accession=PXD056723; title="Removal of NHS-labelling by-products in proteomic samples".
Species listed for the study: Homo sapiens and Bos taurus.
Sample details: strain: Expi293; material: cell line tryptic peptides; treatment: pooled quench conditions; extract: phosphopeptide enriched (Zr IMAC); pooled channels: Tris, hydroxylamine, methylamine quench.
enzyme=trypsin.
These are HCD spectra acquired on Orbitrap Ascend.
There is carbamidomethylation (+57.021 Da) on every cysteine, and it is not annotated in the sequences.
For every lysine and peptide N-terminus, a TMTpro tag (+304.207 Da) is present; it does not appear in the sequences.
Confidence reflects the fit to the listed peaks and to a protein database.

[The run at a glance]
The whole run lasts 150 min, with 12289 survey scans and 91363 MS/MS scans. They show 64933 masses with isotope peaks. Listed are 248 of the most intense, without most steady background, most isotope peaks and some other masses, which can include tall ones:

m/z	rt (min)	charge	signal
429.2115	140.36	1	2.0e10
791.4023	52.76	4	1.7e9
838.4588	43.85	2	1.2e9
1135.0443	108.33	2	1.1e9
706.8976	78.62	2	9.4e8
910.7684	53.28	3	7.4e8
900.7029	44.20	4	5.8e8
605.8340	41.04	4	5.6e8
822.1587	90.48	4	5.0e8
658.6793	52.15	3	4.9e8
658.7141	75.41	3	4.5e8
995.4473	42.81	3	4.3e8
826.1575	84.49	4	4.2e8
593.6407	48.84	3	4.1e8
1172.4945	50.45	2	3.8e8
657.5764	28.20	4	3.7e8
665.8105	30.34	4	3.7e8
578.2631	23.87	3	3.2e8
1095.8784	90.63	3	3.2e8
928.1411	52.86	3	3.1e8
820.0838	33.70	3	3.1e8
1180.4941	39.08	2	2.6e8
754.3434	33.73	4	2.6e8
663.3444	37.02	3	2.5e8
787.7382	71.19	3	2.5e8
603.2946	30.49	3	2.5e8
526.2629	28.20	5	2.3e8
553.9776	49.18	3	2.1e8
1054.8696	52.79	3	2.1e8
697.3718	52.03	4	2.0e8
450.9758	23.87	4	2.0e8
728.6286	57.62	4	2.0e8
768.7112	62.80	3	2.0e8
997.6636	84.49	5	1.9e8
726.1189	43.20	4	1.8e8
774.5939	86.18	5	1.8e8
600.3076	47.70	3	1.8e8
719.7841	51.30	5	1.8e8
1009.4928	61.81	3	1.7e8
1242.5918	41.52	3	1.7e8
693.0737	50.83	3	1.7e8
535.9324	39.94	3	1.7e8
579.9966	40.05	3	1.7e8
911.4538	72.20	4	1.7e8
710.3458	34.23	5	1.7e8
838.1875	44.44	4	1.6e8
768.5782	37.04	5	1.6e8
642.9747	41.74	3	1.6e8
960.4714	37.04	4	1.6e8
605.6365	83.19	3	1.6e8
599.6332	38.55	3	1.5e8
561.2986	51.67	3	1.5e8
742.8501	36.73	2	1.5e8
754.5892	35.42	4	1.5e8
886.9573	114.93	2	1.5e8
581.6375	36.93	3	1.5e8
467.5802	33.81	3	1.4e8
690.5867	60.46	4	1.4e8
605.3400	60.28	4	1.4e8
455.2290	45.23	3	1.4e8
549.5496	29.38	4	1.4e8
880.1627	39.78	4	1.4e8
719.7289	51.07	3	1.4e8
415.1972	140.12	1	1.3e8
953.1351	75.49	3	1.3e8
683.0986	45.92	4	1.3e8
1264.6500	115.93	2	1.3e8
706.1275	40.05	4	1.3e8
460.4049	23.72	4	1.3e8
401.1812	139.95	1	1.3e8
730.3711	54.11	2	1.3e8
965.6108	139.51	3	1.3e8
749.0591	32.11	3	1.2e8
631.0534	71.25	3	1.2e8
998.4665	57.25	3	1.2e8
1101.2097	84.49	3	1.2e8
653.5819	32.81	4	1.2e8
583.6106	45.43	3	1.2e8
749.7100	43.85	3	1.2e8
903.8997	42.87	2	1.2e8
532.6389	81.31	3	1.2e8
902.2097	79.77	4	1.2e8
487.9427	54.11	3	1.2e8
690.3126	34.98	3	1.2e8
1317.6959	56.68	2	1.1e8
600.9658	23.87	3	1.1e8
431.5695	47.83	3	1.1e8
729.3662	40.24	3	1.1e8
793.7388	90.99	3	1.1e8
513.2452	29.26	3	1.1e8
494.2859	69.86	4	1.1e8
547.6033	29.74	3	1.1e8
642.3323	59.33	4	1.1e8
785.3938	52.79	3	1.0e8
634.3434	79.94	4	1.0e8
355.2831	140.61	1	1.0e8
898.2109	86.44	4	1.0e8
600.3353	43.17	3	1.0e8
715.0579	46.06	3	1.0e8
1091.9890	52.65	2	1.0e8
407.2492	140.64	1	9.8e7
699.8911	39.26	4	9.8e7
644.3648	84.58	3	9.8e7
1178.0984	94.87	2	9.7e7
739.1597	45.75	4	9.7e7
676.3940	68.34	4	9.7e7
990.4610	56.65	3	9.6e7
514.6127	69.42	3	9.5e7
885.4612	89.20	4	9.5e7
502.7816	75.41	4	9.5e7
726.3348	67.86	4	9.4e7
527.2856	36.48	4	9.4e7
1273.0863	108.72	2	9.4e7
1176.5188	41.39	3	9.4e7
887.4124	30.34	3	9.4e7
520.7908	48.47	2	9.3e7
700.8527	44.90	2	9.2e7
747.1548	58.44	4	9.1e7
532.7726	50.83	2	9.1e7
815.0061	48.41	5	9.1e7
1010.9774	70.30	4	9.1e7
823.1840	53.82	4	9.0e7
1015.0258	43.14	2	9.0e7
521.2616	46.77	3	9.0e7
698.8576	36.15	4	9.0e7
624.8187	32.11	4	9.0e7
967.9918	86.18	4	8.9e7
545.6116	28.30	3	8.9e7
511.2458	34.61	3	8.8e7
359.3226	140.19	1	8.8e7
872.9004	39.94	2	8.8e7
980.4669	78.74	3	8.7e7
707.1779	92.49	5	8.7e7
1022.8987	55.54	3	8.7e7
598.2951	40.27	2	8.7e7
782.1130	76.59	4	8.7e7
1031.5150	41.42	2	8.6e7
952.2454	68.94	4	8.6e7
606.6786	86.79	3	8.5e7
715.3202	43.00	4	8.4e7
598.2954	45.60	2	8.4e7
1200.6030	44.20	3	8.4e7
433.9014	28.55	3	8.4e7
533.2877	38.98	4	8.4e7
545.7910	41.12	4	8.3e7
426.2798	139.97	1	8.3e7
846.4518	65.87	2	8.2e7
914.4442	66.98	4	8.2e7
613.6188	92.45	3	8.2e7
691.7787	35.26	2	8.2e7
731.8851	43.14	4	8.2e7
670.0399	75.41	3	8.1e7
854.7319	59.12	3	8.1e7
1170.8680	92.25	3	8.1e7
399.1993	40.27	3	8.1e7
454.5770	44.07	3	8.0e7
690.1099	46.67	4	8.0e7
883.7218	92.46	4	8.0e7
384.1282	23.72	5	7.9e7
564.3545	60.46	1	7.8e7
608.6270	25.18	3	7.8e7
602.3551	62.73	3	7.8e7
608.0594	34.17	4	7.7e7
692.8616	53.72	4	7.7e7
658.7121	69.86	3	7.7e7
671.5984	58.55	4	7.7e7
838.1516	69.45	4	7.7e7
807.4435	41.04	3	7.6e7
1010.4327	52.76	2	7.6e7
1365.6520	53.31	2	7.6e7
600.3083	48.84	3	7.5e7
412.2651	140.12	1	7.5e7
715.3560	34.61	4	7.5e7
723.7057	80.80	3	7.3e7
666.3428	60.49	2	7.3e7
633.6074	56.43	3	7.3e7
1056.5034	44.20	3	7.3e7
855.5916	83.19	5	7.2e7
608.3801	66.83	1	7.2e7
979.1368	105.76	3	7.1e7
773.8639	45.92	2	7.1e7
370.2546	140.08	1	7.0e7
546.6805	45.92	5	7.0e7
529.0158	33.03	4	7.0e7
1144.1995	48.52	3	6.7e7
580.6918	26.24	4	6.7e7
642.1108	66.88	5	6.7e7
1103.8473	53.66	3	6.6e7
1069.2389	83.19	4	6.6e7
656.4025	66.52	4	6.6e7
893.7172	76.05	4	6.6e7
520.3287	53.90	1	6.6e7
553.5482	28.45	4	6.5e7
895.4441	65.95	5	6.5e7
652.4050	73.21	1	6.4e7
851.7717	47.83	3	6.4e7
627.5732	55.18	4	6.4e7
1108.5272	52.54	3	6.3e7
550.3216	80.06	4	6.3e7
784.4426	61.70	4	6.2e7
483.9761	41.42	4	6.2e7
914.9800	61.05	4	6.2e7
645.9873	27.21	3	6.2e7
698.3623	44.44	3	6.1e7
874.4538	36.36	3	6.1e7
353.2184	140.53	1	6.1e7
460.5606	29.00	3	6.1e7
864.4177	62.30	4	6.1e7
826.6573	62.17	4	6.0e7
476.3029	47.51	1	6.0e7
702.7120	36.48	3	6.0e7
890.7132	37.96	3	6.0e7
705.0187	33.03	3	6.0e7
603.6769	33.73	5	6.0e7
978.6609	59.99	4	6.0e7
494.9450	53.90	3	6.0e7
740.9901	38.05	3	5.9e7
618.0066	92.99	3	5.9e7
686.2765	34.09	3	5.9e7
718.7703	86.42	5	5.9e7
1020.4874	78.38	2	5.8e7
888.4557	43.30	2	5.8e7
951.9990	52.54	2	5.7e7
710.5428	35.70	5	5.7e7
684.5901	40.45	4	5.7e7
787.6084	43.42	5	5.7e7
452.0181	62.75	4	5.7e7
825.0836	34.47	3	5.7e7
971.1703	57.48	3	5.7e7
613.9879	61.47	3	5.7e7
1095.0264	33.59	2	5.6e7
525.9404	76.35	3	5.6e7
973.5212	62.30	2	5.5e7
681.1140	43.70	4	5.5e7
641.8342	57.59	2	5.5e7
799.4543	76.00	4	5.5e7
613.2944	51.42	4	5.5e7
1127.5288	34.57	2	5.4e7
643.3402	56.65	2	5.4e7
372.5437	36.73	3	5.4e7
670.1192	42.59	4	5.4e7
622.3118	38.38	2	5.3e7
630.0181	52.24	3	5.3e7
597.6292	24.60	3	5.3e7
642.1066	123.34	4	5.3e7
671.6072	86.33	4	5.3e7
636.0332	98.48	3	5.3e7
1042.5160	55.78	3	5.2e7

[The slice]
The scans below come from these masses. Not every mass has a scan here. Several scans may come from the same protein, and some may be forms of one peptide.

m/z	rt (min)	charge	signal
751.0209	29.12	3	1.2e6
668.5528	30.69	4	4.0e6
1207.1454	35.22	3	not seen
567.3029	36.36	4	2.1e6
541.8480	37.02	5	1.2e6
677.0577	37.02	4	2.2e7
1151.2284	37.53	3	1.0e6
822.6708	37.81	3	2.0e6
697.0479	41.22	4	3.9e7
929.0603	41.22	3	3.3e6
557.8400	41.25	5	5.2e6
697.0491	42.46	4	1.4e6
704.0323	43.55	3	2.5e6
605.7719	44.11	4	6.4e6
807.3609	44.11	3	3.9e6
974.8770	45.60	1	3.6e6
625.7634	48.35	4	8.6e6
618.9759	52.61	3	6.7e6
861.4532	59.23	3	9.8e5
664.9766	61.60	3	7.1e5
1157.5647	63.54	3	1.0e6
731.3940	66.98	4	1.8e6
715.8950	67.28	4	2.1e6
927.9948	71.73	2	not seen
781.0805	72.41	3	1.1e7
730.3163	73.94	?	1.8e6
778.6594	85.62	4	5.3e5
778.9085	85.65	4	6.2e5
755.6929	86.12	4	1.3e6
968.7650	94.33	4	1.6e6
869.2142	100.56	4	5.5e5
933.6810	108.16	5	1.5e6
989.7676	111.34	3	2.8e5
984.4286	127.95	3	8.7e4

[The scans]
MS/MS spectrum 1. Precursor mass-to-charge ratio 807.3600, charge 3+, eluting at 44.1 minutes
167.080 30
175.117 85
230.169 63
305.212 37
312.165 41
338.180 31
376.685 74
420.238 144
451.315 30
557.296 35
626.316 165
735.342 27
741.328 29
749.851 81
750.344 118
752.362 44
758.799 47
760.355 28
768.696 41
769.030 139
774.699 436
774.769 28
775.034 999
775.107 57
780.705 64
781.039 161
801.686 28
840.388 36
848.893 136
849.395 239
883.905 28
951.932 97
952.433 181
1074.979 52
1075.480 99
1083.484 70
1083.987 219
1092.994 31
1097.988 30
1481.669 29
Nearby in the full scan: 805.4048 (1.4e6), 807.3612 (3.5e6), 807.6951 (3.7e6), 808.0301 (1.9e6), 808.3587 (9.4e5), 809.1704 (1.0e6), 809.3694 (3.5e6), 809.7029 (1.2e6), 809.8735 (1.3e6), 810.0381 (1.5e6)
Candidates, best first:
* DHS(+79.97)PTPSVFNSDEERYR - 99%
Peak identities: 775.034 -> parent-H3PO4+++ isotope | 774.699 -> parent-H3PO4+++ | 849.395 -> y14++ isotope | 952.433 -> y16-H3PO4++ isotope | 626.316 -> b3-H3PO4 | 420.238 -> b1 | 848.893 -> y14++ | 951.932 -> y16-H3PO4++ | 175.117 -> y1 | 749.851 -> y12++ | 376.685 -> y5++ | 752.362 -> y5 | 312.165 -> y4++ | 305.212 -> cleaved tag | 557.296 -> b2 | 338.180 -> y2 | 741.328 -> y12-NH3++ | 801.686 -> parent-NH3+++ | 735.342 -> y5-NH3

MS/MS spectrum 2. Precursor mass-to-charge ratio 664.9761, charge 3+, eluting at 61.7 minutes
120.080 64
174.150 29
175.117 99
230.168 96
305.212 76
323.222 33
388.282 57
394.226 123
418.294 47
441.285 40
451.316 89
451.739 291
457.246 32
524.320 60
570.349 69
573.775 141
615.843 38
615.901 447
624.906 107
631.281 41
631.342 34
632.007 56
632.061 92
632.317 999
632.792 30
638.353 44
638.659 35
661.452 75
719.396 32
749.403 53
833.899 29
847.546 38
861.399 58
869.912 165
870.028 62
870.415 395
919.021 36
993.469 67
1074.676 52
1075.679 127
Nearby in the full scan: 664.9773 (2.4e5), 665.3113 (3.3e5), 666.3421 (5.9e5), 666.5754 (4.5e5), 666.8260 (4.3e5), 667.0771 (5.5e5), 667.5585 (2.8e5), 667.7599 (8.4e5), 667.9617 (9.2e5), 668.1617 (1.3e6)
Candidates, best first:
* LFS(+79.97)DEDDRQINTR - 99%
Peak identities: 632.317 -> parent-H3PO4+++ | 451.739 -> y7++ | 573.775 -> y9++ | 394.226 -> y6++ | 175.117 -> y1 | 305.212 -> cleaved tag | 993.469 -> b6-H3PO4 | 120.080 -> imm(F) | 749.403 -> b4-H3PO4 | 418.294 -> b1 | 631.281 -> y10++ | 631.342 -> y5

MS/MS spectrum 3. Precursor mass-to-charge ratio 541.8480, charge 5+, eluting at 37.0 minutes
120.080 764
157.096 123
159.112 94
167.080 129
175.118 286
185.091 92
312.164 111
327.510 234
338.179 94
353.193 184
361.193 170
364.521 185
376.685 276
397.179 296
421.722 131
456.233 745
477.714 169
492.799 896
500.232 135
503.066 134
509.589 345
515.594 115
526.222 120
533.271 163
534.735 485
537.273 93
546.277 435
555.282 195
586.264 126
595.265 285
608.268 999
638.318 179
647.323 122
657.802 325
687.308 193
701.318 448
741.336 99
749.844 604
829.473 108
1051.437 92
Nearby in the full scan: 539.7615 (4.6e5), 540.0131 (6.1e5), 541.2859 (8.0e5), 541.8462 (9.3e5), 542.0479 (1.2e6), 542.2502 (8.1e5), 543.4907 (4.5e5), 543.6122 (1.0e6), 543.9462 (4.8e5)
Compared with scan 1, the neutral mass is about 285.15 Da heavier. Recurring here: that scan's y1, y2, y4++, y5++ and y12++.
Candidates, best first:
* ERDHS(+79.97)PTPSVFNSDEERYR - 95%
Peak identities: 608.268 -> y9++ | 120.080 -> imm(F) | 456.233 -> b5-H3PO4++ | 749.844 -> y12++ | 534.735 -> y8++ | 701.318 -> y11++ | 657.802 -> y10++ | 175.118 -> y1 | 595.265 -> b7-H2O++ | 376.685 -> y5++ | 555.282 -> b7-H3PO4++ | 687.308 -> b9-H2O++ | 353.193 -> b3++ | 477.714 -> y7++ | 500.232 -> y12+++ | 421.722 -> b4++ | 167.080 -> PS-H2O internal | 157.096 -> PS-CO internal | 647.323 -> b9-H3PO4++ | 526.222 -> y8-NH3++ | 312.164 -> y4++ | 741.336 -> y12-NH3++ | 338.179 -> y2 | 185.091 -> PS internal | 1051.437 -> y8-NH3

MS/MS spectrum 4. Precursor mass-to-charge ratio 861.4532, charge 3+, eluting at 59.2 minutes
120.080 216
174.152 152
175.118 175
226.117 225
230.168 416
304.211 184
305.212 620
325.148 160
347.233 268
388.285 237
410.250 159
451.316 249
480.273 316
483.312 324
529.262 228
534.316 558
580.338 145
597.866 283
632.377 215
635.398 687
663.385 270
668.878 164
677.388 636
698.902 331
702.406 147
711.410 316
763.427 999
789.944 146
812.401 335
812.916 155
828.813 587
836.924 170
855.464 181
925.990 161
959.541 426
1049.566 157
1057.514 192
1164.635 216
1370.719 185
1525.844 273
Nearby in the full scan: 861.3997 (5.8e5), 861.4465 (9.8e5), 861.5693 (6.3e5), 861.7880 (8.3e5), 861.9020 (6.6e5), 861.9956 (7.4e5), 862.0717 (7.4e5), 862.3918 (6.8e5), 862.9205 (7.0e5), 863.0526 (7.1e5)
Candidates, best first:
* KIDAGTMAEPSAS(+79.97)PSK - 95%
Peak identities: 763.427 -> b9++ | 635.398 -> y3 | 305.212 -> cleaved tag | 959.541 -> y7-H3PO4 | 698.902 -> b8++ | 483.312 -> b3++ | 480.273 -> y7-H3PO4++ | 597.866 -> b6++ | 1525.844 -> b9 | 663.385 -> b7++ | 451.316 -> y1 | 529.262 -> y7++ | 1057.514 -> y7 | 855.464 -> b11++

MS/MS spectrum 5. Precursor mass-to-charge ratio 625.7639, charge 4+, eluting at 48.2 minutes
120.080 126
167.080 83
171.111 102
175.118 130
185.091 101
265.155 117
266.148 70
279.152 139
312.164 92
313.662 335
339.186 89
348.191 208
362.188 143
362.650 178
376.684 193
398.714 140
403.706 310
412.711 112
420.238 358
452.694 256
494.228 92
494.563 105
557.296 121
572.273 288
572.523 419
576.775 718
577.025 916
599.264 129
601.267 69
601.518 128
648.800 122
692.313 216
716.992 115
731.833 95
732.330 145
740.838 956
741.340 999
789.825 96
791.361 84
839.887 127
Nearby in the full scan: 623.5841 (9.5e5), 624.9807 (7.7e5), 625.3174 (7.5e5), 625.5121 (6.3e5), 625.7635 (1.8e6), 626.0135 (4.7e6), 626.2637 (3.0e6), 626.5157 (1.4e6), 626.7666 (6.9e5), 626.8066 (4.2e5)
Compared with scan 1, the neutral mass is about 79.97 Da heavier. Recurring here: scan 1's b1, b2, y1, y4++ and y5++. Shifted by that mass, divided by the ion's charge: scan 1's y12++ to 789.825.
Candidates, best first:
* DHS(+79.97)PTPSVFNS(+79.97)DEERYR - 98%
Peak identities: 741.340 -> y12-H3PO4++ isotope | 740.838 -> y12-H3PO4++ | 420.238 -> b1 | 313.662 -> b3-H3PO4++ | 452.694 -> b5-H2O++ | 692.313 -> y11-H3PO4++ | 376.684 -> y5++ | 362.650 -> b3++ | 362.188 -> b4-H3PO4++ | 279.152 -> b2++ | 175.118 -> y1 | 599.264 -> y9-H3PO4++ | 601.518 -> parent-H3PO4++++ isotope | 839.887 -> y14-H3PO4++ | 120.080 -> imm(F) | 648.800 -> y10-H3PO4++ | 557.296 -> b2 | 412.711 -> b5-H3PO4++ | 185.091 -> PS internal | 789.825 -> y12++ | 312.164 -> y4++ | 791.361 -> y13-H3PO4++ | 167.080 -> PS-H2O internal | 601.267 -> parent-H3PO4++++

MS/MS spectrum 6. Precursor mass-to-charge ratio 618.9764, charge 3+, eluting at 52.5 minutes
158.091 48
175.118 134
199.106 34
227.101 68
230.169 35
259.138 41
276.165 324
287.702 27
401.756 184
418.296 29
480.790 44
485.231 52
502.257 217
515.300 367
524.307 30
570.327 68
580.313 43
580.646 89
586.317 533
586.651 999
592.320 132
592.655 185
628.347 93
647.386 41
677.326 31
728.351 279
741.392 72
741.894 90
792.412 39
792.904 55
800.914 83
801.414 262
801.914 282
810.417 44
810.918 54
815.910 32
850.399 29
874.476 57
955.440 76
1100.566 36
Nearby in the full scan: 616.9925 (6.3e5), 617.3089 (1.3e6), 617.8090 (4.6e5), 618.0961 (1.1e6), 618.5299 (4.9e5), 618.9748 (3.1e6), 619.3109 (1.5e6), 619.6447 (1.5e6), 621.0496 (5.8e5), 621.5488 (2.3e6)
Candidates, best first:
* LRLDTGS(+79.97)PEPETR - 99%
Peak identities: 586.651 -> parent-H3PO4+++ isotope | 586.317 -> parent-H3PO4+++ | 515.300 -> b7-H3PO4++ | 276.165 -> y2 | 728.351 -> y6 | 502.257 -> y4 | 401.756 -> b4++ | 175.118 -> y1 | 628.347 -> b9-H3PO4++ | 741.894 -> b11-H3PO4++ isotope | 955.440 -> y9-H3PO4 | 741.392 -> b11-H3PO4++ | 227.101 -> PE internal | 485.231 -> y4-NH3 | 158.091 -> y1-NH3 | 480.790 -> b6++ | 259.138 -> y2-NH3 | 199.106 -> PE-CO internal | 418.296 -> b1 | 287.702 -> b2++

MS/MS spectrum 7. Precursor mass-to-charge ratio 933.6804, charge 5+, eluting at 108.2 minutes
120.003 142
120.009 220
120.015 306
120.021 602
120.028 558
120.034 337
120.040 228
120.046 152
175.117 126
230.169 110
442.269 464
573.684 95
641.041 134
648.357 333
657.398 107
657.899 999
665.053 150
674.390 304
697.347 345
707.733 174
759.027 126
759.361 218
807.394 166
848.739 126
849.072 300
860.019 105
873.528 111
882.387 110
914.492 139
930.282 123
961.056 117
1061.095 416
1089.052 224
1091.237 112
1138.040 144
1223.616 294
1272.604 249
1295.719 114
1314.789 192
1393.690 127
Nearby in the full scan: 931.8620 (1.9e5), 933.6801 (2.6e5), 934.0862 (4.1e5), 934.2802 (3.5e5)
Candidates, best first:
* HPELTKPPPLMAAEPTAPLSHSASSDPADRLS(+79.97)PFLAAR - 60%
Peak identities: 657.899 -> b6++ | 442.269 -> b1 | 1061.095 -> b14++ | 697.347 -> y12++ | 648.357 -> y12-H3PO4++ | 674.390 -> y6 | 849.072 -> y24+++ isotope | 1223.616 -> y24-H3PO4++ | 1272.604 -> y24++ | 1089.052 -> y21-H3PO4++ | 759.361 -> y21+++ isotope | 1314.789 -> b6 | 707.733 -> b14+++ | 1138.040 -> y21++ | 641.041 -> b12+++ | 1393.690 -> y12 | 175.117 -> y1 | 759.027 -> y21+++ | 848.739 -> y24+++ | 930.282 -> parent-NH3^5 | 961.056 -> b12++ | 1295.719 -> y12-H3PO4 | 1091.237 -> b26+++ | 873.528 -> PELTK internal | 860.019 -> b10++ | 573.684 -> b10+++

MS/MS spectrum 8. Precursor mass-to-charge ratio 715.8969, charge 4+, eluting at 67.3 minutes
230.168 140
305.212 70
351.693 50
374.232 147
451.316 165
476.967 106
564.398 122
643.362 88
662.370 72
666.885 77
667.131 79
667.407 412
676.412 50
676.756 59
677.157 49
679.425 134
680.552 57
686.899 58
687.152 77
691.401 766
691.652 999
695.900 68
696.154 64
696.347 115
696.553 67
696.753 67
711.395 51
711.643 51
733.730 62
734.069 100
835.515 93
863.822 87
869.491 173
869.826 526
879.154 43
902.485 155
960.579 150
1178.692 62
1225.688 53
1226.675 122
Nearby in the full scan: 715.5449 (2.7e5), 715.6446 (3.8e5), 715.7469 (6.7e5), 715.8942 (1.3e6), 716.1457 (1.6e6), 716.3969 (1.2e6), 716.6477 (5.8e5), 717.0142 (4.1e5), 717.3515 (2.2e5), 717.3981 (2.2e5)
Candidates, best first:
* S(+79.97)KGKDSLSDDGVDLK - 35%
* SKGKDSLS(+79.97)DDGVDLK - 15%
* SKGKDS(+79.97)LSDDGVDLK - 15%
Same sequence; the site is what is uncertain.
Peak identities, assuming the first: 691.652 -> parent-H3PO4++++ isotope | 691.401 -> parent-H3PO4++++ | 451.316 -> y1 | 679.425 -> y3 | 564.398 -> y2 | 835.515 -> y5 | 305.212 -> cleaved tag | 711.395 -> parent-H2O++++ | 711.643 -> parent-NH3++++

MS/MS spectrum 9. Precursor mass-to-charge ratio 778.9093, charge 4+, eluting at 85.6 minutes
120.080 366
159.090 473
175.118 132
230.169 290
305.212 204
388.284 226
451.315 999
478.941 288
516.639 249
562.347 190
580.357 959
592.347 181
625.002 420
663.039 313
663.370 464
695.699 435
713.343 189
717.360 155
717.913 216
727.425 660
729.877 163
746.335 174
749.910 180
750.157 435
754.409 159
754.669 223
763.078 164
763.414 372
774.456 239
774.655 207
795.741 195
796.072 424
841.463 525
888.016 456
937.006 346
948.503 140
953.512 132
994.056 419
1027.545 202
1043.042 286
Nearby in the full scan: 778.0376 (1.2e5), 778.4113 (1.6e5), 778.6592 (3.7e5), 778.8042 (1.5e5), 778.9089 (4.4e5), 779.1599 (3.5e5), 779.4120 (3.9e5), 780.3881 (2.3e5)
Candidates, best first:
* TKENRQS(+79.97)IINPDWNFEK at M+1 - 65%
* T(+79.97)KENRQSIINPDWNFEK at M+1 - 30%
Same sequence; the site is what is uncertain.
Peak identities, assuming the first: 451.315 -> y1 | 580.357 -> y2 | 727.425 -> y3 | 841.463 -> y4 | 159.090 -> imm(W) | 888.016 -> b10-H3PO4++ | 695.699 -> b12+++ | 796.072 -> b14+++ isotope | 625.002 -> b10+++ | 994.056 -> b12-H3PO4++ | 120.080 -> imm(F) | 937.006 -> b10++ | 1043.042 -> b12++ | 774.456 -> b8-H3PO4++ | 717.913 -> b7-H3PO4++ | 305.212 -> cleaved tag | 1027.545 -> y5 | 795.741 -> b14+++ | 562.347 -> y2-H2O

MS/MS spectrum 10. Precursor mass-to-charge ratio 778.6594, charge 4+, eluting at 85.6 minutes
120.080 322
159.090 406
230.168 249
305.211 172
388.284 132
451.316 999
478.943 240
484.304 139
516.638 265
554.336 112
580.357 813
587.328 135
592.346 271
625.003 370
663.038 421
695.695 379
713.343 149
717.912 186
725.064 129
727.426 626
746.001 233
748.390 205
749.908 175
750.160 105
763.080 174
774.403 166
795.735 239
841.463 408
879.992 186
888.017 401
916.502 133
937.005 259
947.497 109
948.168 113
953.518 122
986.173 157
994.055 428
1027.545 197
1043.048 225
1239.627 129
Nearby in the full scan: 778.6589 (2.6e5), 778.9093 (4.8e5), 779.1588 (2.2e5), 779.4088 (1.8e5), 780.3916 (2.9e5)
Candidates, best first:
* TKENRQS(+79.97)IINPDWNFEK - 95%
Peak identities: 451.316 -> y1 | 580.357 -> y2 | 727.426 -> y3 | 994.055 -> b12-H3PO4++ | 841.463 -> y4 | 159.090 -> imm(W) | 888.017 -> b10-H3PO4++ | 695.695 -> b12+++ | 625.003 -> b10+++ | 120.080 -> imm(F) | 937.005 -> b10++ | 795.735 -> b14+++ | 1043.048 -> b12++ | 1027.545 -> y5 | 879.992 -> b9++ | 717.912 -> b7-H3PO4++ | 305.211 -> cleaved tag | 774.403 -> parent-NH3++++ | 484.304 -> b3++ | 1239.627 -> y7

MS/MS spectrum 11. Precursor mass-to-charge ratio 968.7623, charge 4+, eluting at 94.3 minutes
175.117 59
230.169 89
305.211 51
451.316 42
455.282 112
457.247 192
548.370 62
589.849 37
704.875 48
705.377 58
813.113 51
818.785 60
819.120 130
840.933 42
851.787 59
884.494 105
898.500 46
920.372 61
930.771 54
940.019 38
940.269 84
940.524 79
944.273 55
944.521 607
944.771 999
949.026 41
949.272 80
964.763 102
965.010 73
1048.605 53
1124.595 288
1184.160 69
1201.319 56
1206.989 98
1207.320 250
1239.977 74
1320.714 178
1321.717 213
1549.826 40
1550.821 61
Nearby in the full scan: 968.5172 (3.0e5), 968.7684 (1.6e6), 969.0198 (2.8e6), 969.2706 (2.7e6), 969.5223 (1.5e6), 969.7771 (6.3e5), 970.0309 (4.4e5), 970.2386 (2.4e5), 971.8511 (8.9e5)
Candidates, best first:
* GKDS(+79.97)LSDDGVDLKTQPVPESQLLPGQR - 50%
* GKDSLS(+79.97)DDGVDLKTQPVPESQLLPGQR - 40%
Same sequence; the site is what is uncertain.
Peak identities, assuming the first: 1124.595 -> y10 | 1321.717 -> y12 isotope | 457.247 -> y4 | 1320.714 -> y12 | 455.282 -> b3++ | 1550.821 -> y14 isotope | 175.117 -> y1 | 705.377 -> b8-H3PO4++ isotope | 944.273 -> parent-H3PO4++++ | 305.211 -> cleaved tag | 704.875 -> b8-H3PO4++ | 898.500 -> y8 | 1549.826 -> y14 | 589.849 -> b6-H3PO4++

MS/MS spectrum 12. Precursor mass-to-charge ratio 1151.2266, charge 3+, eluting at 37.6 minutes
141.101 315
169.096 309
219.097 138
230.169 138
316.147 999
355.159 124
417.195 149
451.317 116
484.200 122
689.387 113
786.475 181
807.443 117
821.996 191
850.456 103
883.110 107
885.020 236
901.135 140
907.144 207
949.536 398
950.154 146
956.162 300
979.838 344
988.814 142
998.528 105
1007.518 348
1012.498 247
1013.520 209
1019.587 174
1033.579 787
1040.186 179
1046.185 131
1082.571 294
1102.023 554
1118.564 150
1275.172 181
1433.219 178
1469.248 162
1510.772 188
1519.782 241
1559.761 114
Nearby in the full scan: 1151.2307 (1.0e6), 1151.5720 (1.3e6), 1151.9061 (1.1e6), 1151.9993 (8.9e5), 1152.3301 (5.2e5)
Candidates, best first:
* SKEGKEAGS(+79.97)EPAPEQESTEATPAE - 90%
Peak identities: 316.147 -> y3 | 1033.579 -> b12-H3PO4++ | 949.536 -> b10-H3PO4++ | 141.101 -> PA-CO internal | 169.096 -> PA internal | 1082.571 -> b12++ | 1519.782 -> b21-H3PO4++ | 885.020 -> b9-H3PO4++ | 821.996 -> b7++ | 786.475 -> b6++ | 1275.172 -> b16-H3PO4++ | 1469.248 -> b20-H3PO4++ | 1118.564 -> parent-H3PO4+++ | 417.195 -> y4 | 219.097 -> y2 | 355.159 -> PEQ internal | 484.200 -> PEQE internal | 1559.761 -> b21-H2O++ | 998.528 -> b10++

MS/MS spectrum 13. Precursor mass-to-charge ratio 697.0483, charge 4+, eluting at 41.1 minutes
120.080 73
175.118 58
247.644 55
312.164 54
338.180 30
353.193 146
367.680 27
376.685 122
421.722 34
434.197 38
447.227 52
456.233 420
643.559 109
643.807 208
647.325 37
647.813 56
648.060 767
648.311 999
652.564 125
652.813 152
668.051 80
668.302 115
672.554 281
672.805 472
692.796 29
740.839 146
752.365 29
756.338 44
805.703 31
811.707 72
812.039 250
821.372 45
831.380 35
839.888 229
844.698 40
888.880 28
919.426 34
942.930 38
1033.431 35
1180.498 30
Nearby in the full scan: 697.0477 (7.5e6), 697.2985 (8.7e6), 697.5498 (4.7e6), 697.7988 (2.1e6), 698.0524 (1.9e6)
Relative to scan 3, the neutral mass is about 79.96 Da heavier. The peaks in common include scan 3's b3++, b4++, y1, y2, y4++ and y5++.
Candidates, best first:
* ERDHS(+79.97)PTPSVFNS(+79.97)DEERYR - 80%
* ERDHS(+79.97)PTPS(+79.97)VFNSDEERYR - 15%
Same sequence; the site is what is uncertain.
Peak identities, assuming the first: 672.805 -> parent-H3PO4++++ isotope | 456.233 -> b5-H3PO4++ | 672.554 -> parent-H3PO4++++ | 839.888 -> y14-H3PO4++ | 353.193 -> b3++ | 740.839 -> y12-H3PO4++ | 376.685 -> y5++ | 120.080 -> imm(F) | 175.118 -> y1 | 247.644 -> y3++ | 312.164 -> y4++ | 434.197 -> y6++ | 647.325 -> b9-H3PO4++ | 421.722 -> b4++ | 338.180 -> y2 | 752.365 -> y5 | 692.796 -> parent-NH3++++ | 888.880 -> y14++ | 367.680 -> y5-H2O++

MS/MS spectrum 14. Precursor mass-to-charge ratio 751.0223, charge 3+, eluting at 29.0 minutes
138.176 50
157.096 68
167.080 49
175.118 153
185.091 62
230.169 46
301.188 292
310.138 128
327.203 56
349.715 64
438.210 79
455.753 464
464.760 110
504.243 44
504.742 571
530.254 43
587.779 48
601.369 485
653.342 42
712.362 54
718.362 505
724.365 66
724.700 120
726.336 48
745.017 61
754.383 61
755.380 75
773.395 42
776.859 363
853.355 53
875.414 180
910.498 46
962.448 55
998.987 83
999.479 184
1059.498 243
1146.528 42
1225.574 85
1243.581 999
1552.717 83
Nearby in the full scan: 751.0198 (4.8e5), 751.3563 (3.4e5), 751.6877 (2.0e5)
Candidates, best first:
* RAS(+79.97)PPDPSPSPSAASASER - 90%
Peak identities: 1243.581 -> y13 | 504.742 -> b6++ | 718.362 -> parent-H3PO4+++ | 601.369 -> b3-H3PO4 | 455.753 -> b6-H3PO4++ | 776.859 -> y16++ | 301.188 -> b3-H3PO4++ | 1059.498 -> y11 | 875.414 -> y9 | 175.118 -> y1 | 310.138 -> PPD internal | 1225.574 -> y13-H2O | 1552.717 -> y16 | 438.210 -> y9++ | 157.096 -> PS-CO internal | 349.715 -> b4-H3PO4++ | 185.091 -> PS internal | 745.017 -> parent-H2O+++ | 962.448 -> y10 | 167.080 -> PS-H2O internal | 587.779 -> b8-H2O++ | 910.498 -> b6-H3PO4 | 530.254 -> y11++ | 1146.528 -> y12

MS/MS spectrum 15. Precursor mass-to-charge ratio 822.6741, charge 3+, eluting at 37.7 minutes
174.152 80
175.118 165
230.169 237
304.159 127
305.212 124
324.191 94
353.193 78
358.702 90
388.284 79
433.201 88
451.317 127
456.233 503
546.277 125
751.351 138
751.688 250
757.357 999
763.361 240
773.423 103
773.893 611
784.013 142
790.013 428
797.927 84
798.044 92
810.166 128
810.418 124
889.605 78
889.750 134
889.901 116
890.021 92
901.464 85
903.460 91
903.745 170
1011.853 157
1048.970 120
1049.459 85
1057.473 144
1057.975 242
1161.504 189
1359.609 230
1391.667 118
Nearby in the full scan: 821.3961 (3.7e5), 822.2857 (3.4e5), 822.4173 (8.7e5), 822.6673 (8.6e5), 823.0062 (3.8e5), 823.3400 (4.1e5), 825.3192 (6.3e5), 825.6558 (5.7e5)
Candidates, best first:
* ERDHS(+79.97)PTPSVFNS(+79.97)DEER - 50%
* ERDHS(+79.97)PTPS(+79.97)VFNSDEER - 35%
* ERDHS(+79.97)PT(+79.97)PSVFNSDEER - 5%
Same sequence; the site is what is uncertain.
Peak identities, assuming the first: 456.233 -> b5-H3PO4++ | 790.013 -> parent-H3PO4+++ | 1359.609 -> y12-H3PO4 | 1161.504 -> y10-H3PO4 | 175.118 -> y1 | 304.159 -> y2 | 305.212 -> cleaved tag | 433.201 -> y3 | 353.193 -> b3++

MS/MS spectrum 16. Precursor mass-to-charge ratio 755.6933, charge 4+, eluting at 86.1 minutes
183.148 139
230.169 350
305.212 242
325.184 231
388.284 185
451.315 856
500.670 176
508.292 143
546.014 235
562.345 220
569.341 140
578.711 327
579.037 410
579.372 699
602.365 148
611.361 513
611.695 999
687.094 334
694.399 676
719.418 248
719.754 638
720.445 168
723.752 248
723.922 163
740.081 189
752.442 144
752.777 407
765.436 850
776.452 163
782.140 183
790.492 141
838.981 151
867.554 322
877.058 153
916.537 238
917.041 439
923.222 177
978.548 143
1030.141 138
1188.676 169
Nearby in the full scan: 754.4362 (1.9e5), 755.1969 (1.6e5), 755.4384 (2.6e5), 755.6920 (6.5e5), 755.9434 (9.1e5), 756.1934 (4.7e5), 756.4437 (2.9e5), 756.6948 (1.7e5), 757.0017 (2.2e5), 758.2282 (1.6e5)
Candidates, best first:
* KES(+79.97)KGPIVPLNVADQK - 99%
Peak identities: 611.695 -> b8+++ isotope | 451.315 -> y1 | 765.436 -> y4 | 579.372 -> y2 | 694.399 -> y3 | 611.361 -> b8+++ | 917.041 -> b8++ isotope | 867.554 -> b8-H3PO4++ | 719.418 -> b11+++ | 305.212 -> cleaved tag | 916.537 -> b8++ | 325.184 -> PLN internal | 562.345 -> y2-NH3 | 1188.676 -> y8 | 752.442 -> b12+++ | 508.292 -> b5+++ | 978.548 -> y6

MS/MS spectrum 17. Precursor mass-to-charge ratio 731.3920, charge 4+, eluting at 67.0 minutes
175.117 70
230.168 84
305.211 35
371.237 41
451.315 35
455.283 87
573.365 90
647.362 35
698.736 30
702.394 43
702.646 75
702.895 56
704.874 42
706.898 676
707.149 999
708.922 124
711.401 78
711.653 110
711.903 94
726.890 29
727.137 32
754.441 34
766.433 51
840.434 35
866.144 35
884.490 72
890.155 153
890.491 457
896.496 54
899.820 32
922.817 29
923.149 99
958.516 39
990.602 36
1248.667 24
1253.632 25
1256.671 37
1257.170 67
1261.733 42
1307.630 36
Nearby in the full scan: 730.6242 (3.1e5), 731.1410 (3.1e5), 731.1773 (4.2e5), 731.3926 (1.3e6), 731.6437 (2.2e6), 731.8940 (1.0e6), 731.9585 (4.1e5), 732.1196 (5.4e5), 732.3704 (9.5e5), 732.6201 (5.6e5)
Candidates, best first:
* GKDS(+79.97)LSDDGVDLKTQPVR - 45%
* GKDSLS(+79.97)DDGVDLKTQPVR - 40%
Same sequence; the site is what is uncertain.
Peak identities, assuming the first: 707.149 -> parent-H3PO4++++ isotope | 706.898 -> parent-H3PO4++++ | 708.922 -> y10++ | 573.365 -> y7++ | 455.283 -> b3++ | 175.117 -> y1 | 766.433 -> y11++ | 704.874 -> b8-H3PO4++ | 371.237 -> y3 | 958.516 -> y15-H3PO4++ | 840.434 -> b11-H3PO4++ | 305.211 -> cleaved tag | 647.362 -> b7-H3PO4++ | 727.137 -> parent-NH3++++ | 726.890 -> parent-H2O++++

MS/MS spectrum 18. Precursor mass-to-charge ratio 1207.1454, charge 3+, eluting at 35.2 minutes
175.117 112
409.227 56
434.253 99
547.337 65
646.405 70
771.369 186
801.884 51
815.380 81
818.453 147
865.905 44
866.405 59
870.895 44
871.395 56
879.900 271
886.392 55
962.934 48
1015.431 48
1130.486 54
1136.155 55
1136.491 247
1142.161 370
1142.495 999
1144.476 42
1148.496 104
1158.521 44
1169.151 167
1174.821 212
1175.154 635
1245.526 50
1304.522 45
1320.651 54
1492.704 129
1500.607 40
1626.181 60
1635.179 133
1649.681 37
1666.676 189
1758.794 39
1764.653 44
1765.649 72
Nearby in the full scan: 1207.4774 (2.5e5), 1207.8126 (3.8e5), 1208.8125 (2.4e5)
Candidates, best first:
* ELVGDTGSQEGDREPS(+79.97)GS(+79.97)ETEEDASPSPHR - 20%
* ELVGDTGSQEGDREPSGSETEEDAS(+79.97)PS(+79.97)PHR - 20%
* ELVGDTGSQEGDREPS(+79.97)GSET(+79.97)EEDASPSPHR - 10%
* ELVGDTGSQEGDREPSGS(+79.97)ET(+79.97)EEDASPSPHR - 10%
Same sequence; the site is what is uncertain.
Peak identities, assuming the first: 818.453 -> b5 | 1492.704 -> b12 | 175.117 -> y1 | 434.253 -> b1 | 646.405 -> b3 | 547.337 -> b2 | 866.405 -> y8 | 409.227 -> y3 | 1320.651 -> b10

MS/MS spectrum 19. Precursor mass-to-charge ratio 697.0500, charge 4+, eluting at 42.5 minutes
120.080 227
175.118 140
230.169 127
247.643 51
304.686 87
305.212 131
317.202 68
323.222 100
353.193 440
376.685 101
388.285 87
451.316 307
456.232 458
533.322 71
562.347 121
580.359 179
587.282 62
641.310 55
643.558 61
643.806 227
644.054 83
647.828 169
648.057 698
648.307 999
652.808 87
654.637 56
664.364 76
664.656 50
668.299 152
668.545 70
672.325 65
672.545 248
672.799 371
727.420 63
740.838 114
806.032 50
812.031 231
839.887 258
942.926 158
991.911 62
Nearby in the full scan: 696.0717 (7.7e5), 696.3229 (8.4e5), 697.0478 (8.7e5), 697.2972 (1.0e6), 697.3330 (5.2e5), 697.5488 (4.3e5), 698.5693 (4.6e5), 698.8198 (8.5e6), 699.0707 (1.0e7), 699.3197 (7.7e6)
Candidates, best first:
* ERDHS(+79.97)PTPSVFNS(+79.97)DEERYR - 50%
* ERDHS(+79.97)PTPS(+79.97)VFNSDEERYR - 35%
Same sequence; the site is what is uncertain.
Peak identities, assuming the first: 456.232 -> b5-H3PO4++ | 353.193 -> b3++ | 839.887 -> y14-H3PO4++ | 120.080 -> imm(F) | 175.118 -> y1 | 305.212 -> cleaved tag | 740.838 -> y12-H3PO4++ | 376.685 -> y5++ | 991.911 -> y16-H3PO4++ | 247.643 -> y3++

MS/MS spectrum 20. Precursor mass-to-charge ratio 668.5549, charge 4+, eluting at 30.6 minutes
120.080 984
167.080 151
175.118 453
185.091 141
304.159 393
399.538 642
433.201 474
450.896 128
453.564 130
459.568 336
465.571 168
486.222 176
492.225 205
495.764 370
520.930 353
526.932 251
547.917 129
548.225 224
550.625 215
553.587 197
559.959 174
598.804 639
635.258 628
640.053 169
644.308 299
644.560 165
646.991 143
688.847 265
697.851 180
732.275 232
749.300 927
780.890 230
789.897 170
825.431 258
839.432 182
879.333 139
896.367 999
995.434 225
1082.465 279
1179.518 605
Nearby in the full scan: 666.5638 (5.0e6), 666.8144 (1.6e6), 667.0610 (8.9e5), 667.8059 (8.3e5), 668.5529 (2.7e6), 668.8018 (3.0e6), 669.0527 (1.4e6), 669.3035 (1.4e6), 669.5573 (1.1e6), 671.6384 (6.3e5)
Candidates, best first:
* ERERDHS(+79.97)PTPSVFNSDEER - 95%
Peak identities: 896.367 -> y7 | 120.080 -> imm(F) | 749.300 -> y6 | 598.804 -> b7-H3PO4++ | 635.258 -> y5 | 1179.518 -> y10 | 433.201 -> y3 | 175.118 -> y1 | 304.159 -> y2 | 495.764 -> b5++ | 1082.465 -> y9 | 732.275 -> y6-NH3 | 995.434 -> y8 | 548.225 -> y4 | 839.432 -> b12-H3PO4++ | 697.851 -> b9-H3PO4++ | 789.897 -> b11-H3PO4++ | 167.080 -> PS-H2O internal | 185.091 -> PS internal | 879.333 -> y7-NH3

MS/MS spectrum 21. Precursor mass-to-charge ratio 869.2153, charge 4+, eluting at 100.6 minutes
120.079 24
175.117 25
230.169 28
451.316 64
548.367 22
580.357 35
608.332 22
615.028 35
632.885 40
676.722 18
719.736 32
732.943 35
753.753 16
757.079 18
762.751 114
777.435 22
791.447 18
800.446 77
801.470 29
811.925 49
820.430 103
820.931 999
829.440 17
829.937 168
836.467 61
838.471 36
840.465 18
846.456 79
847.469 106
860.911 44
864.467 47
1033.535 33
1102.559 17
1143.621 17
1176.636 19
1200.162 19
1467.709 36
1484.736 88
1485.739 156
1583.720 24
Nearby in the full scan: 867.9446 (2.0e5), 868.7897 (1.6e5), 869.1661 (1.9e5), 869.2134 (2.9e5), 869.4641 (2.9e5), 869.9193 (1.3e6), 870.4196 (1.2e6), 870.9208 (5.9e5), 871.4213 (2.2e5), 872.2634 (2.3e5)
Candidates, best first:
* LKEGLDISHLQGQEELLSS(+79.97)QEK - 75%
* LKEGLDISHLQGQEELLS(+79.97)SQEK - 20%
Same sequence; the site is what is uncertain.
Peak identities, assuming the first: 762.751 -> b15+++ | 800.446 -> b16+++ | 451.316 -> y1 | 864.467 -> y5-H3PO4 | 632.885 -> b6++ | 580.357 -> y2 | 615.028 -> b11+++ | 732.943 -> b8++ | 719.736 -> b14+++ | 801.470 -> b9++ | 777.435 -> y4-H3PO4 | 1200.162 -> b16++ | 676.722 -> b13+++ | 1143.621 -> b15++

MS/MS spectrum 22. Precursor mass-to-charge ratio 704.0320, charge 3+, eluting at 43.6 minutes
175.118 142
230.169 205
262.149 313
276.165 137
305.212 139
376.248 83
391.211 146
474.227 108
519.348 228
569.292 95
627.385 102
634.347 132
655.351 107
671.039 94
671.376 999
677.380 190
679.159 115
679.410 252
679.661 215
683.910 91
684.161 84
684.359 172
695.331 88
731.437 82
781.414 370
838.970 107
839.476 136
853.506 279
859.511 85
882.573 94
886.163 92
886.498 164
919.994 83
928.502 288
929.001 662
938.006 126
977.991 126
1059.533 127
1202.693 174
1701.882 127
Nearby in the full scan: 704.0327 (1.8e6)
Candidates, best first:
* TKDSGSIS(+79.97)LQETR - 45%
* TKDSGS(+79.97)ISLQETR - 25%
* TKDS(+79.97)GSISLQETR - 15%
Same sequence; the site is what is uncertain.
Peak identities, assuming the first: 671.376 -> parent-H3PO4+++ | 175.118 -> y1 | 305.212 -> cleaved tag | 276.165 -> y2 | 1059.533 -> y10-H3PO4

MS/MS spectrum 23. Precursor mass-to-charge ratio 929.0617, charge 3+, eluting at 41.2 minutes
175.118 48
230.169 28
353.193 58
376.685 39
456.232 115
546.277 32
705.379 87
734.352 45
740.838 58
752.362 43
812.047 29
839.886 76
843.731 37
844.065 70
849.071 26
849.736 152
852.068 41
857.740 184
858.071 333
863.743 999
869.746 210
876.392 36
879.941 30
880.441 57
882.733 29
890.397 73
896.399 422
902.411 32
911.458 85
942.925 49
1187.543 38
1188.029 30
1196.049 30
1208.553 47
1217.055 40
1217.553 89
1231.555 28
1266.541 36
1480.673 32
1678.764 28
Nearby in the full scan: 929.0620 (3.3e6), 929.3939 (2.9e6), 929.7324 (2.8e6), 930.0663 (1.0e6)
Compared with scan 3, the neutral mass is about 79.96 Da heavier. The peaks in common include that scan's b3++, y1 and y5++.
Candidates, best first:
* ERDHS(+79.97)PTPSVFNS(+79.97)DEERYR - 55%
* ERDHS(+79.97)PTPS(+79.97)VFNSDEERYR - 30%
Same sequence; the site is what is uncertain.
Peak identities, assuming the first: 896.399 -> parent-H3PO4+++ | 456.232 -> b5-H3PO4++ | 705.379 -> b3 | 911.458 -> b5-H3PO4 | 839.886 -> y14-H3PO4++ | 353.193 -> b3++ | 740.838 -> y12-H3PO4++ | 175.118 -> y1 | 734.352 -> y5-H2O | 752.362 -> y5 | 376.685 -> y5++ | 876.392 -> b12++ | 1480.673 -> y12-H3PO4 | 1678.764 -> y14-H3PO4

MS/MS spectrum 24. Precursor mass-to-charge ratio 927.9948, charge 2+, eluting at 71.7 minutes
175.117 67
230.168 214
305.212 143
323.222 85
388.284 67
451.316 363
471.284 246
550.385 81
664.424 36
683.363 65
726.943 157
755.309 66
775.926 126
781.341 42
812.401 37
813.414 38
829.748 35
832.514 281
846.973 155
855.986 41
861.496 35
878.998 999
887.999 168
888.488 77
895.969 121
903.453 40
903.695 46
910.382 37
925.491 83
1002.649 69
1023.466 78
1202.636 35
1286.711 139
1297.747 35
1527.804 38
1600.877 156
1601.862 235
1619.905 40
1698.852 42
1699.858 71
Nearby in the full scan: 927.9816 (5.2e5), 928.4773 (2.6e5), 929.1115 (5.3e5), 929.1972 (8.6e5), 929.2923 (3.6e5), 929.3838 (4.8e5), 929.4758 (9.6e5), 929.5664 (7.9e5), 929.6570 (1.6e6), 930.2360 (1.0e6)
Candidates, best first: unidentified

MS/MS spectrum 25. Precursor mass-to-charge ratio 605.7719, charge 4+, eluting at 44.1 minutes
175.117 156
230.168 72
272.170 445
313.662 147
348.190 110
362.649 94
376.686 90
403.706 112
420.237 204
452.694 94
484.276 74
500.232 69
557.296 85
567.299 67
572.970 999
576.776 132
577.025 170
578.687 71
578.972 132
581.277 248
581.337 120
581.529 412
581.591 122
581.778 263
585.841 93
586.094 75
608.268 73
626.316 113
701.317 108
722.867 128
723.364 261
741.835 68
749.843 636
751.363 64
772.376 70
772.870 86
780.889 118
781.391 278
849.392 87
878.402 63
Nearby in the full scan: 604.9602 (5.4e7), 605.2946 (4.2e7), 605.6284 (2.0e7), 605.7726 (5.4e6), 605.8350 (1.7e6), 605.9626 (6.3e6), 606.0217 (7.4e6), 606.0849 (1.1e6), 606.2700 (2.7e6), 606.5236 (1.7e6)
The same neutral mass as scan 1, in a different charge state and at about the same time. Shared peaks include scan 1's b1, b2, y1, y5++ and y12++.
Candidates, best first:
* DHS(+79.97)PTPSVFNSDEERYR - 98%
Peak identities: 749.843 -> y12++ | 581.529 -> parent-H3PO4++++ isotope | 581.778 -> parent-H3PO4++++ 2nd isotope | 723.364 -> b4-H3PO4 | 581.277 -> parent-H3PO4++++ | 420.237 -> b1 | 175.117 -> y1 | 313.662 -> b3-H3PO4++ | 626.316 -> b3-H3PO4 | 701.317 -> y11++ | 362.649 -> b3++ | 452.694 -> b5-H2O++ | 376.686 -> y5++ | 557.296 -> b2 | 608.268 -> y9++ | 500.232 -> y12+++

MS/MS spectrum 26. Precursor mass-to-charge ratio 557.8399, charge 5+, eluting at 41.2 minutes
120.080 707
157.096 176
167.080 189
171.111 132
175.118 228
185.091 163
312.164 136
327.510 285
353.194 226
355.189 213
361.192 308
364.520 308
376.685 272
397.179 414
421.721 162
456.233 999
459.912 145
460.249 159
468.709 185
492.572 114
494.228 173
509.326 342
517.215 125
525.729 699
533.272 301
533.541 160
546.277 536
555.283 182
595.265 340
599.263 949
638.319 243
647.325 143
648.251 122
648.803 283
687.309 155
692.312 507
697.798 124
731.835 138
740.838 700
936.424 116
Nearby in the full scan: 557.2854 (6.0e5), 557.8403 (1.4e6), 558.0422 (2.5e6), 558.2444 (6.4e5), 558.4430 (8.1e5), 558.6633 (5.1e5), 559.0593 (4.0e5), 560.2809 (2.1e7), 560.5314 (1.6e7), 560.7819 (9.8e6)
Relative to scan 3, this peptide measures about 79.96 Da heavier. Recurring here: that scan's b3++, b4++, y1, y4++ and y5++. Shifted by that mass, divided by the ion's charge: scan 3's y9++ to 648.251.
Candidates, best first:
* ERDHS(+79.97)PTPSVFNS(+79.97)DEERYR - 95%
Peak identities: 456.233 -> b5-H3PO4++ | 599.263 -> y9-H3PO4++ | 120.080 -> imm(F) | 740.838 -> y12-H3PO4++ | 525.729 -> y8-H3PO4++ | 692.312 -> y11-H3PO4++ | 595.265 -> b7-H2O++ | 648.803 -> y10-H3PO4++ | 376.685 -> y5++ | 175.118 -> y1 | 353.194 -> b3++ | 167.080 -> PS-H2O internal | 468.709 -> y7-H3PO4++ | 555.283 -> b7-H3PO4++ | 157.096 -> PS-CO internal | 185.091 -> PS internal | 421.721 -> b4++ | 687.309 -> b9-H2O++ | 647.325 -> b9-H3PO4++ | 312.164 -> y4++ | 648.251 -> y9++

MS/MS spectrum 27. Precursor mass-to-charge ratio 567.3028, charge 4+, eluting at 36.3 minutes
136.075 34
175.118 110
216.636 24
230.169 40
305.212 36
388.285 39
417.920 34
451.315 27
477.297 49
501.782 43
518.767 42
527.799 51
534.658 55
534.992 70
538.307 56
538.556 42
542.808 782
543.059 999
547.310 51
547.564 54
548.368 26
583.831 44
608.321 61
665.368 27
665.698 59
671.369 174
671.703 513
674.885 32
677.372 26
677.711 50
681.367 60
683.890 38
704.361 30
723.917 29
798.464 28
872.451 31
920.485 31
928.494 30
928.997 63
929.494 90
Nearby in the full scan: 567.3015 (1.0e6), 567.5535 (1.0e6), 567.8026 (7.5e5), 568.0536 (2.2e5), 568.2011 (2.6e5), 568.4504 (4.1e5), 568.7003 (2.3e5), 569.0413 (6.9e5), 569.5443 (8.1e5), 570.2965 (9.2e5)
Candidates, best first:
* TKDSGS(+79.97)ISLQETRR - 50%
* TKDS(+79.97)GSISLQETRR - 40%
Same sequence; the site is what is uncertain.
Peak identities, assuming the first: 543.059 -> parent-H3PO4++++ isotope | 542.808 -> parent-H3PO4++++ | 671.369 -> y5-H2O | 175.118 -> y1 | 608.321 -> y11-H3PO4++ | 477.297 -> b3++ | 583.831 -> b6-H3PO4++ | 501.782 -> y8++ | 683.890 -> b8-H3PO4++ | 872.451 -> y7-NH3 | 216.636 -> y3++

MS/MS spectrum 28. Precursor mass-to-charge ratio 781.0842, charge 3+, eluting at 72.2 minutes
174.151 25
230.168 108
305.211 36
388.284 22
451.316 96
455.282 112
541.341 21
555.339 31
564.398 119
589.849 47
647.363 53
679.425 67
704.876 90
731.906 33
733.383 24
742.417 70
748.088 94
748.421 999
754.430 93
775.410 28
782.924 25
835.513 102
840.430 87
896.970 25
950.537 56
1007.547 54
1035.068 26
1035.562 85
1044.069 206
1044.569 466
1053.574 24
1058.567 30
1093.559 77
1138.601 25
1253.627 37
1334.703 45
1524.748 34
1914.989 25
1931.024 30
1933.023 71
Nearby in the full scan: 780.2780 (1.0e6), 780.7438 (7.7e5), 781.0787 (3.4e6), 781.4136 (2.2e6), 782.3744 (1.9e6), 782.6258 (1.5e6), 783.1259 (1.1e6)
Candidates, best first:
* GKDSLS(+79.97)DDGVDLK - 90%
* GKDS(+79.97)LSDDGVDLK - 5%
Same sequence; the site is what is uncertain.
Peak identities, assuming the first: 748.421 -> parent-H3PO4+++ | 564.398 -> y2 | 455.282 -> b3++ | 835.513 -> y5 | 451.316 -> y1 | 704.876 -> b8-H3PO4++ | 840.430 -> b11-H3PO4++ | 679.425 -> y3 | 950.537 -> y6 | 647.363 -> b7-H3PO4++ | 589.849 -> b6-H3PO4++ | 1334.703 -> y10-H3PO4 | 305.211 -> cleaved tag | 555.339 -> b5++ | 775.410 -> parent-NH3+++ | 896.970 -> b12-H3PO4++ | 782.924 -> b10-H3PO4++ | 733.383 -> b9-H3PO4++

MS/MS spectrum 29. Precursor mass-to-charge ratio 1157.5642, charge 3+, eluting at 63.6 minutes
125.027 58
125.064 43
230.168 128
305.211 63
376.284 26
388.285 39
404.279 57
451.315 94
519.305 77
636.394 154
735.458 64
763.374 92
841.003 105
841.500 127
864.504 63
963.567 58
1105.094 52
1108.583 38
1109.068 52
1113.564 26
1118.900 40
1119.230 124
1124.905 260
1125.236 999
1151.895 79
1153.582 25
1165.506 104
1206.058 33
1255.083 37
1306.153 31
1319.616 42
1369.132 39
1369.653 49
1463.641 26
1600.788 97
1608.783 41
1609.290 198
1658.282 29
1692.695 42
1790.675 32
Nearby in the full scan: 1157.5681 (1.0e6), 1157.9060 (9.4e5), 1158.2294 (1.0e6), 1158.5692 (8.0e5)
Candidates, best first:
* VDEDSAEDTQS(+79.97)NDGKEVVEVGQK - 75%
* VDEDSAEDT(+79.97)QSNDGKEVVEVGQK - 25%
Same sequence; the site is what is uncertain.
Peak identities, assuming the first: 1125.236 -> parent-H3PO4+++ isotope | 1124.905 -> parent-H3PO4+++ | 636.394 -> y3 | 841.500 -> y10++ isotope | 841.003 -> y10++ | 1165.506 -> b8 | 451.315 -> y1 | 763.374 -> b4 | 519.305 -> b2 | 735.458 -> y4 | 305.211 -> cleaved tag | 864.504 -> y5 | 963.567 -> y6 | 404.279 -> b1 | 1319.616 -> b19-H3PO4++ | 1692.695 -> b13-H3PO4 | 1790.675 -> b13 | 1463.641 -> b11-H3PO4 | 376.284 -> a1 | 1153.582 -> y15++

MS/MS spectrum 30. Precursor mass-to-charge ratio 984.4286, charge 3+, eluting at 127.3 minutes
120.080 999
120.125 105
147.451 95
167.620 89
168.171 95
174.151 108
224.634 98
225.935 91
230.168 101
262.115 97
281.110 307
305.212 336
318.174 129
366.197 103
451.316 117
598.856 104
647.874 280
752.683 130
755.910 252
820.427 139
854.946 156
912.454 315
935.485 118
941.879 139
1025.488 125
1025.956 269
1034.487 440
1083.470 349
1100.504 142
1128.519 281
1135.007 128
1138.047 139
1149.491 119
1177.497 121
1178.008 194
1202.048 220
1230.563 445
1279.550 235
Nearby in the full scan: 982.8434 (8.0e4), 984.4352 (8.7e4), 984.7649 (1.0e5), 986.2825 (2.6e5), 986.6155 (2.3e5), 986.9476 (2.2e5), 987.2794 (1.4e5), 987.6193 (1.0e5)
Candidates, best first:
* VEAKEESEES(+79.97)DEDMGFGLFD - 95%
Peak identities: 120.080 -> imm(F) | 1230.563 -> b17-H3PO4++ | 1034.487 -> b13-H3PO4++ | 1083.470 -> b13++ | 305.212 -> cleaved tag | 912.454 -> b11-H3PO4++ | 281.110 -> y2 | 1128.519 -> b15-H3PO4++ | 647.874 -> b6++ | 1025.956 -> b12++ | 755.910 -> b8++ | 1279.550 -> b17++ | 1202.048 -> b16-H3PO4++ | 1178.008 -> b15++ isotope | 854.946 -> b10-H3PO4++ | 820.427 -> b9++ | 1177.497 -> b15++ | 262.115 -> GFG internal

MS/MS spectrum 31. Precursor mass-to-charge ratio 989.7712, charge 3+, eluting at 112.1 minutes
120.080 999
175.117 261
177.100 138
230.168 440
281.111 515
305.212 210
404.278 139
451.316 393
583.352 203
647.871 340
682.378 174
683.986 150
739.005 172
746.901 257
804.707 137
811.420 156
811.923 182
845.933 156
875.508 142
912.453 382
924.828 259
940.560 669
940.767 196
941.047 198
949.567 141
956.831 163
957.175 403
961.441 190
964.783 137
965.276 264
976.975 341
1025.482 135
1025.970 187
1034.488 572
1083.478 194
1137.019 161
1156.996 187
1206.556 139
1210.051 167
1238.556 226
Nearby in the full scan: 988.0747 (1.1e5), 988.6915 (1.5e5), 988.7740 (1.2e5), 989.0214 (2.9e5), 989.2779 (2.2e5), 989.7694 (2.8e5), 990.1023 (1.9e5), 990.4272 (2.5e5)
Relative to scan 30, the neutral mass is about 16.03 Da heavier. Recurring here: that scan's b6++, b12++, b13++ and y2.
Candidates, best first:
* VEAKEES(+79.97)EESDEDM(+15.99)GFGLFD - 98%
Peak identities: 120.080 -> imm(F) | 1034.488 -> b13-H3PO4++ | 281.111 -> y2 | 912.453 -> b11-H3PO4++ | 976.975 -> b12-H3PO4++ | 647.871 -> b6++ | 746.901 -> b8-H3PO4++ | 1238.556 -> b17-H3PO4++ | 305.212 -> cleaved tag | 583.352 -> b5++ | 1083.478 -> b13++ | 961.441 -> b11++ | 1156.996 -> b14++ | 1025.970 -> b12++ | 811.923 -> b9-H3PO4++ isotope | 682.378 -> b7-H3PO4++ | 1210.051 -> b16-H3PO4++ | 811.420 -> b9-H3PO4++ | 404.278 -> b1

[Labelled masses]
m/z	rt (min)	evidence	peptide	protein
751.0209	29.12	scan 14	RAS(+79.97)PPDPSPSPSAASASER	ICE1
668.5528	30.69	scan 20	ERERDHS(+79.97)PTPSVFNSDEER	FIP1L1
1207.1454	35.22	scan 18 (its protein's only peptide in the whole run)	ELVGDTGSQEGDREPS(+79.97)GS(+79.97)ETEEDASPSPHR (only a guess)	Small integral membrane protein 13 (A0AAA9S7W9), if the peptide is right (rests on one peptide)
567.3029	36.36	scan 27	TKDSGS(+79.97)ISLQETRR (site uncertain)	SLK
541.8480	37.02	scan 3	ERDHS(+79.97)PTPSVFNSDEERYR	FIP1L1
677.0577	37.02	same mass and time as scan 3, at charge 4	ERDHS(+79.97)PTPSVFNSDEERYR	FIP1L1
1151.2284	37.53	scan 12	SKEGKEAGS(+79.97)EPAPEQESTEATPAE	FIP1L1
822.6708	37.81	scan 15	ERDHS(+79.97)PTPSVFNS(+79.97)DEER (site uncertain)	FIP1L1
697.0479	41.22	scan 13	ERDHS(+79.97)PTPSVFNS(+79.97)DEERYR (site uncertain)	FIP1L1
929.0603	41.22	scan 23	ERDHS(+79.97)PTPSVFNS(+79.97)DEERYR (site uncertain)	FIP1L1
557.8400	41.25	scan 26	ERDHS(+79.97)PTPSVFNS(+79.97)DEERYR	FIP1L1
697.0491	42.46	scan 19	ERDHS(+79.97)PTPSVFNS(+79.97)DEERYR (site uncertain)	FIP1L1
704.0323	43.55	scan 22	TKDSGSIS(+79.97)LQETR (site uncertain)	SLK
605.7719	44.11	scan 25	DHS(+79.97)PTPSVFNSDEERYR	FIP1L1
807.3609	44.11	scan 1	DHS(+79.97)PTPSVFNSDEERYR	FIP1L1
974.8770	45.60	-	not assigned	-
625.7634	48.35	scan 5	DHS(+79.97)PTPSVFNS(+79.97)DEERYR	FIP1L1
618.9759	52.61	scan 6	LRLDTGS(+79.97)PEPETR	ICE1
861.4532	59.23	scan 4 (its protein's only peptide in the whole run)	KIDAGTMAEPSAS(+79.97)PSK	C9orf40 (rests on one peptide)
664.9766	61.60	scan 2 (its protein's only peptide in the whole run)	LFS(+79.97)DEDDRQINTR	LIN9 (rests on one peptide)
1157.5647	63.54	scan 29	VDEDSAEDTQS(+79.97)NDGKEVVEVGQK (site uncertain)	SLK
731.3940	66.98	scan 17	GKDS(+79.97)LSDDGVDLKTQPVR (site uncertain)	LYN
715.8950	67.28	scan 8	S(+79.97)KGKDSLSDDGVDLK (only a guess)	LYN, if the peptide is right
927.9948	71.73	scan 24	not assigned	-
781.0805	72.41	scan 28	GKDSLS(+79.97)DDGVDLK (site uncertain)	LYN
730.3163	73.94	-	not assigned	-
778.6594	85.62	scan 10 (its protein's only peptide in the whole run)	TKENRQS(+79.97)IINPDWNFEK	NSF (rests on one peptide)
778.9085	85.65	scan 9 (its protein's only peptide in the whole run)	TKENRQS(+79.97)IINPDWNFEK at M+1 (site uncertain)	NSF (rests on one peptide)
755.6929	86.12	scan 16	KES(+79.97)KGPIVPLNVADQK	SLC12A2
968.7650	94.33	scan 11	GKDS(+79.97)LSDDGVDLKTQPVPESQLLPGQR (site uncertain)	a variant or close relative of LYN
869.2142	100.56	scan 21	LKEGLDISHLQGQEELLSS(+79.97)QEK (site uncertain)	SLC12A2
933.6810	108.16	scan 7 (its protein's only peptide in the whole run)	HPELTKPPPLMAAEPTAPLSHSASSDPADRLS(+79.97)PFLAAR (uncertain)	TBC1D24, if the peptide is right (rests on one peptide)
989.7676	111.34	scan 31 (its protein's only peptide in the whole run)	VEAKEES(+79.97)EESDEDM(+15.99)GFGLFD	RPLP0 (or a close relative) (rests on one peptide)
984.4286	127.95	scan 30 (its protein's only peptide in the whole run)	VEAKEESEES(+79.97)DEDMGFGLFD	RPLP0 (or a close relative) (rests on one peptide)

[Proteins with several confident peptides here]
- Scans 1, 3, 5, 12, 13, 15, 19, 20, 23, 25 and 26: 5 peptides of Pre-mRNA 3'-end-processing factor FIP1 (FIP1L1, Q6UN15). These scans cover residues 486-506 and 571-594 of its 594 residues.
- Scans 6 and 14: 2 peptides of Little elongation complex subunit 1 (ICE1, Q9Y2F5). These scans cover residues 1690-1708 and 1848-1860 of its 2266 residues.
- Scans 11, 17 and 28: 3 peptides of Tyrosine-protein kinase Lyn (LYN, P07948) or of its close relatives. Scan 8 may belong here too.
- Scans 16 and 21: 2 peptides of Solute carrier family 12 member 2 (SLC12A2, P55011). These scans cover residues 922-943 and 992-1007 of its 1212 residues.
- Scans 22, 27 and 29: 3 peptides of STE20-like serine/threonine-protein kinase (SLK, Q9H2G2). These scans cover residues 561-583 and 774-787 of its 1235 residues.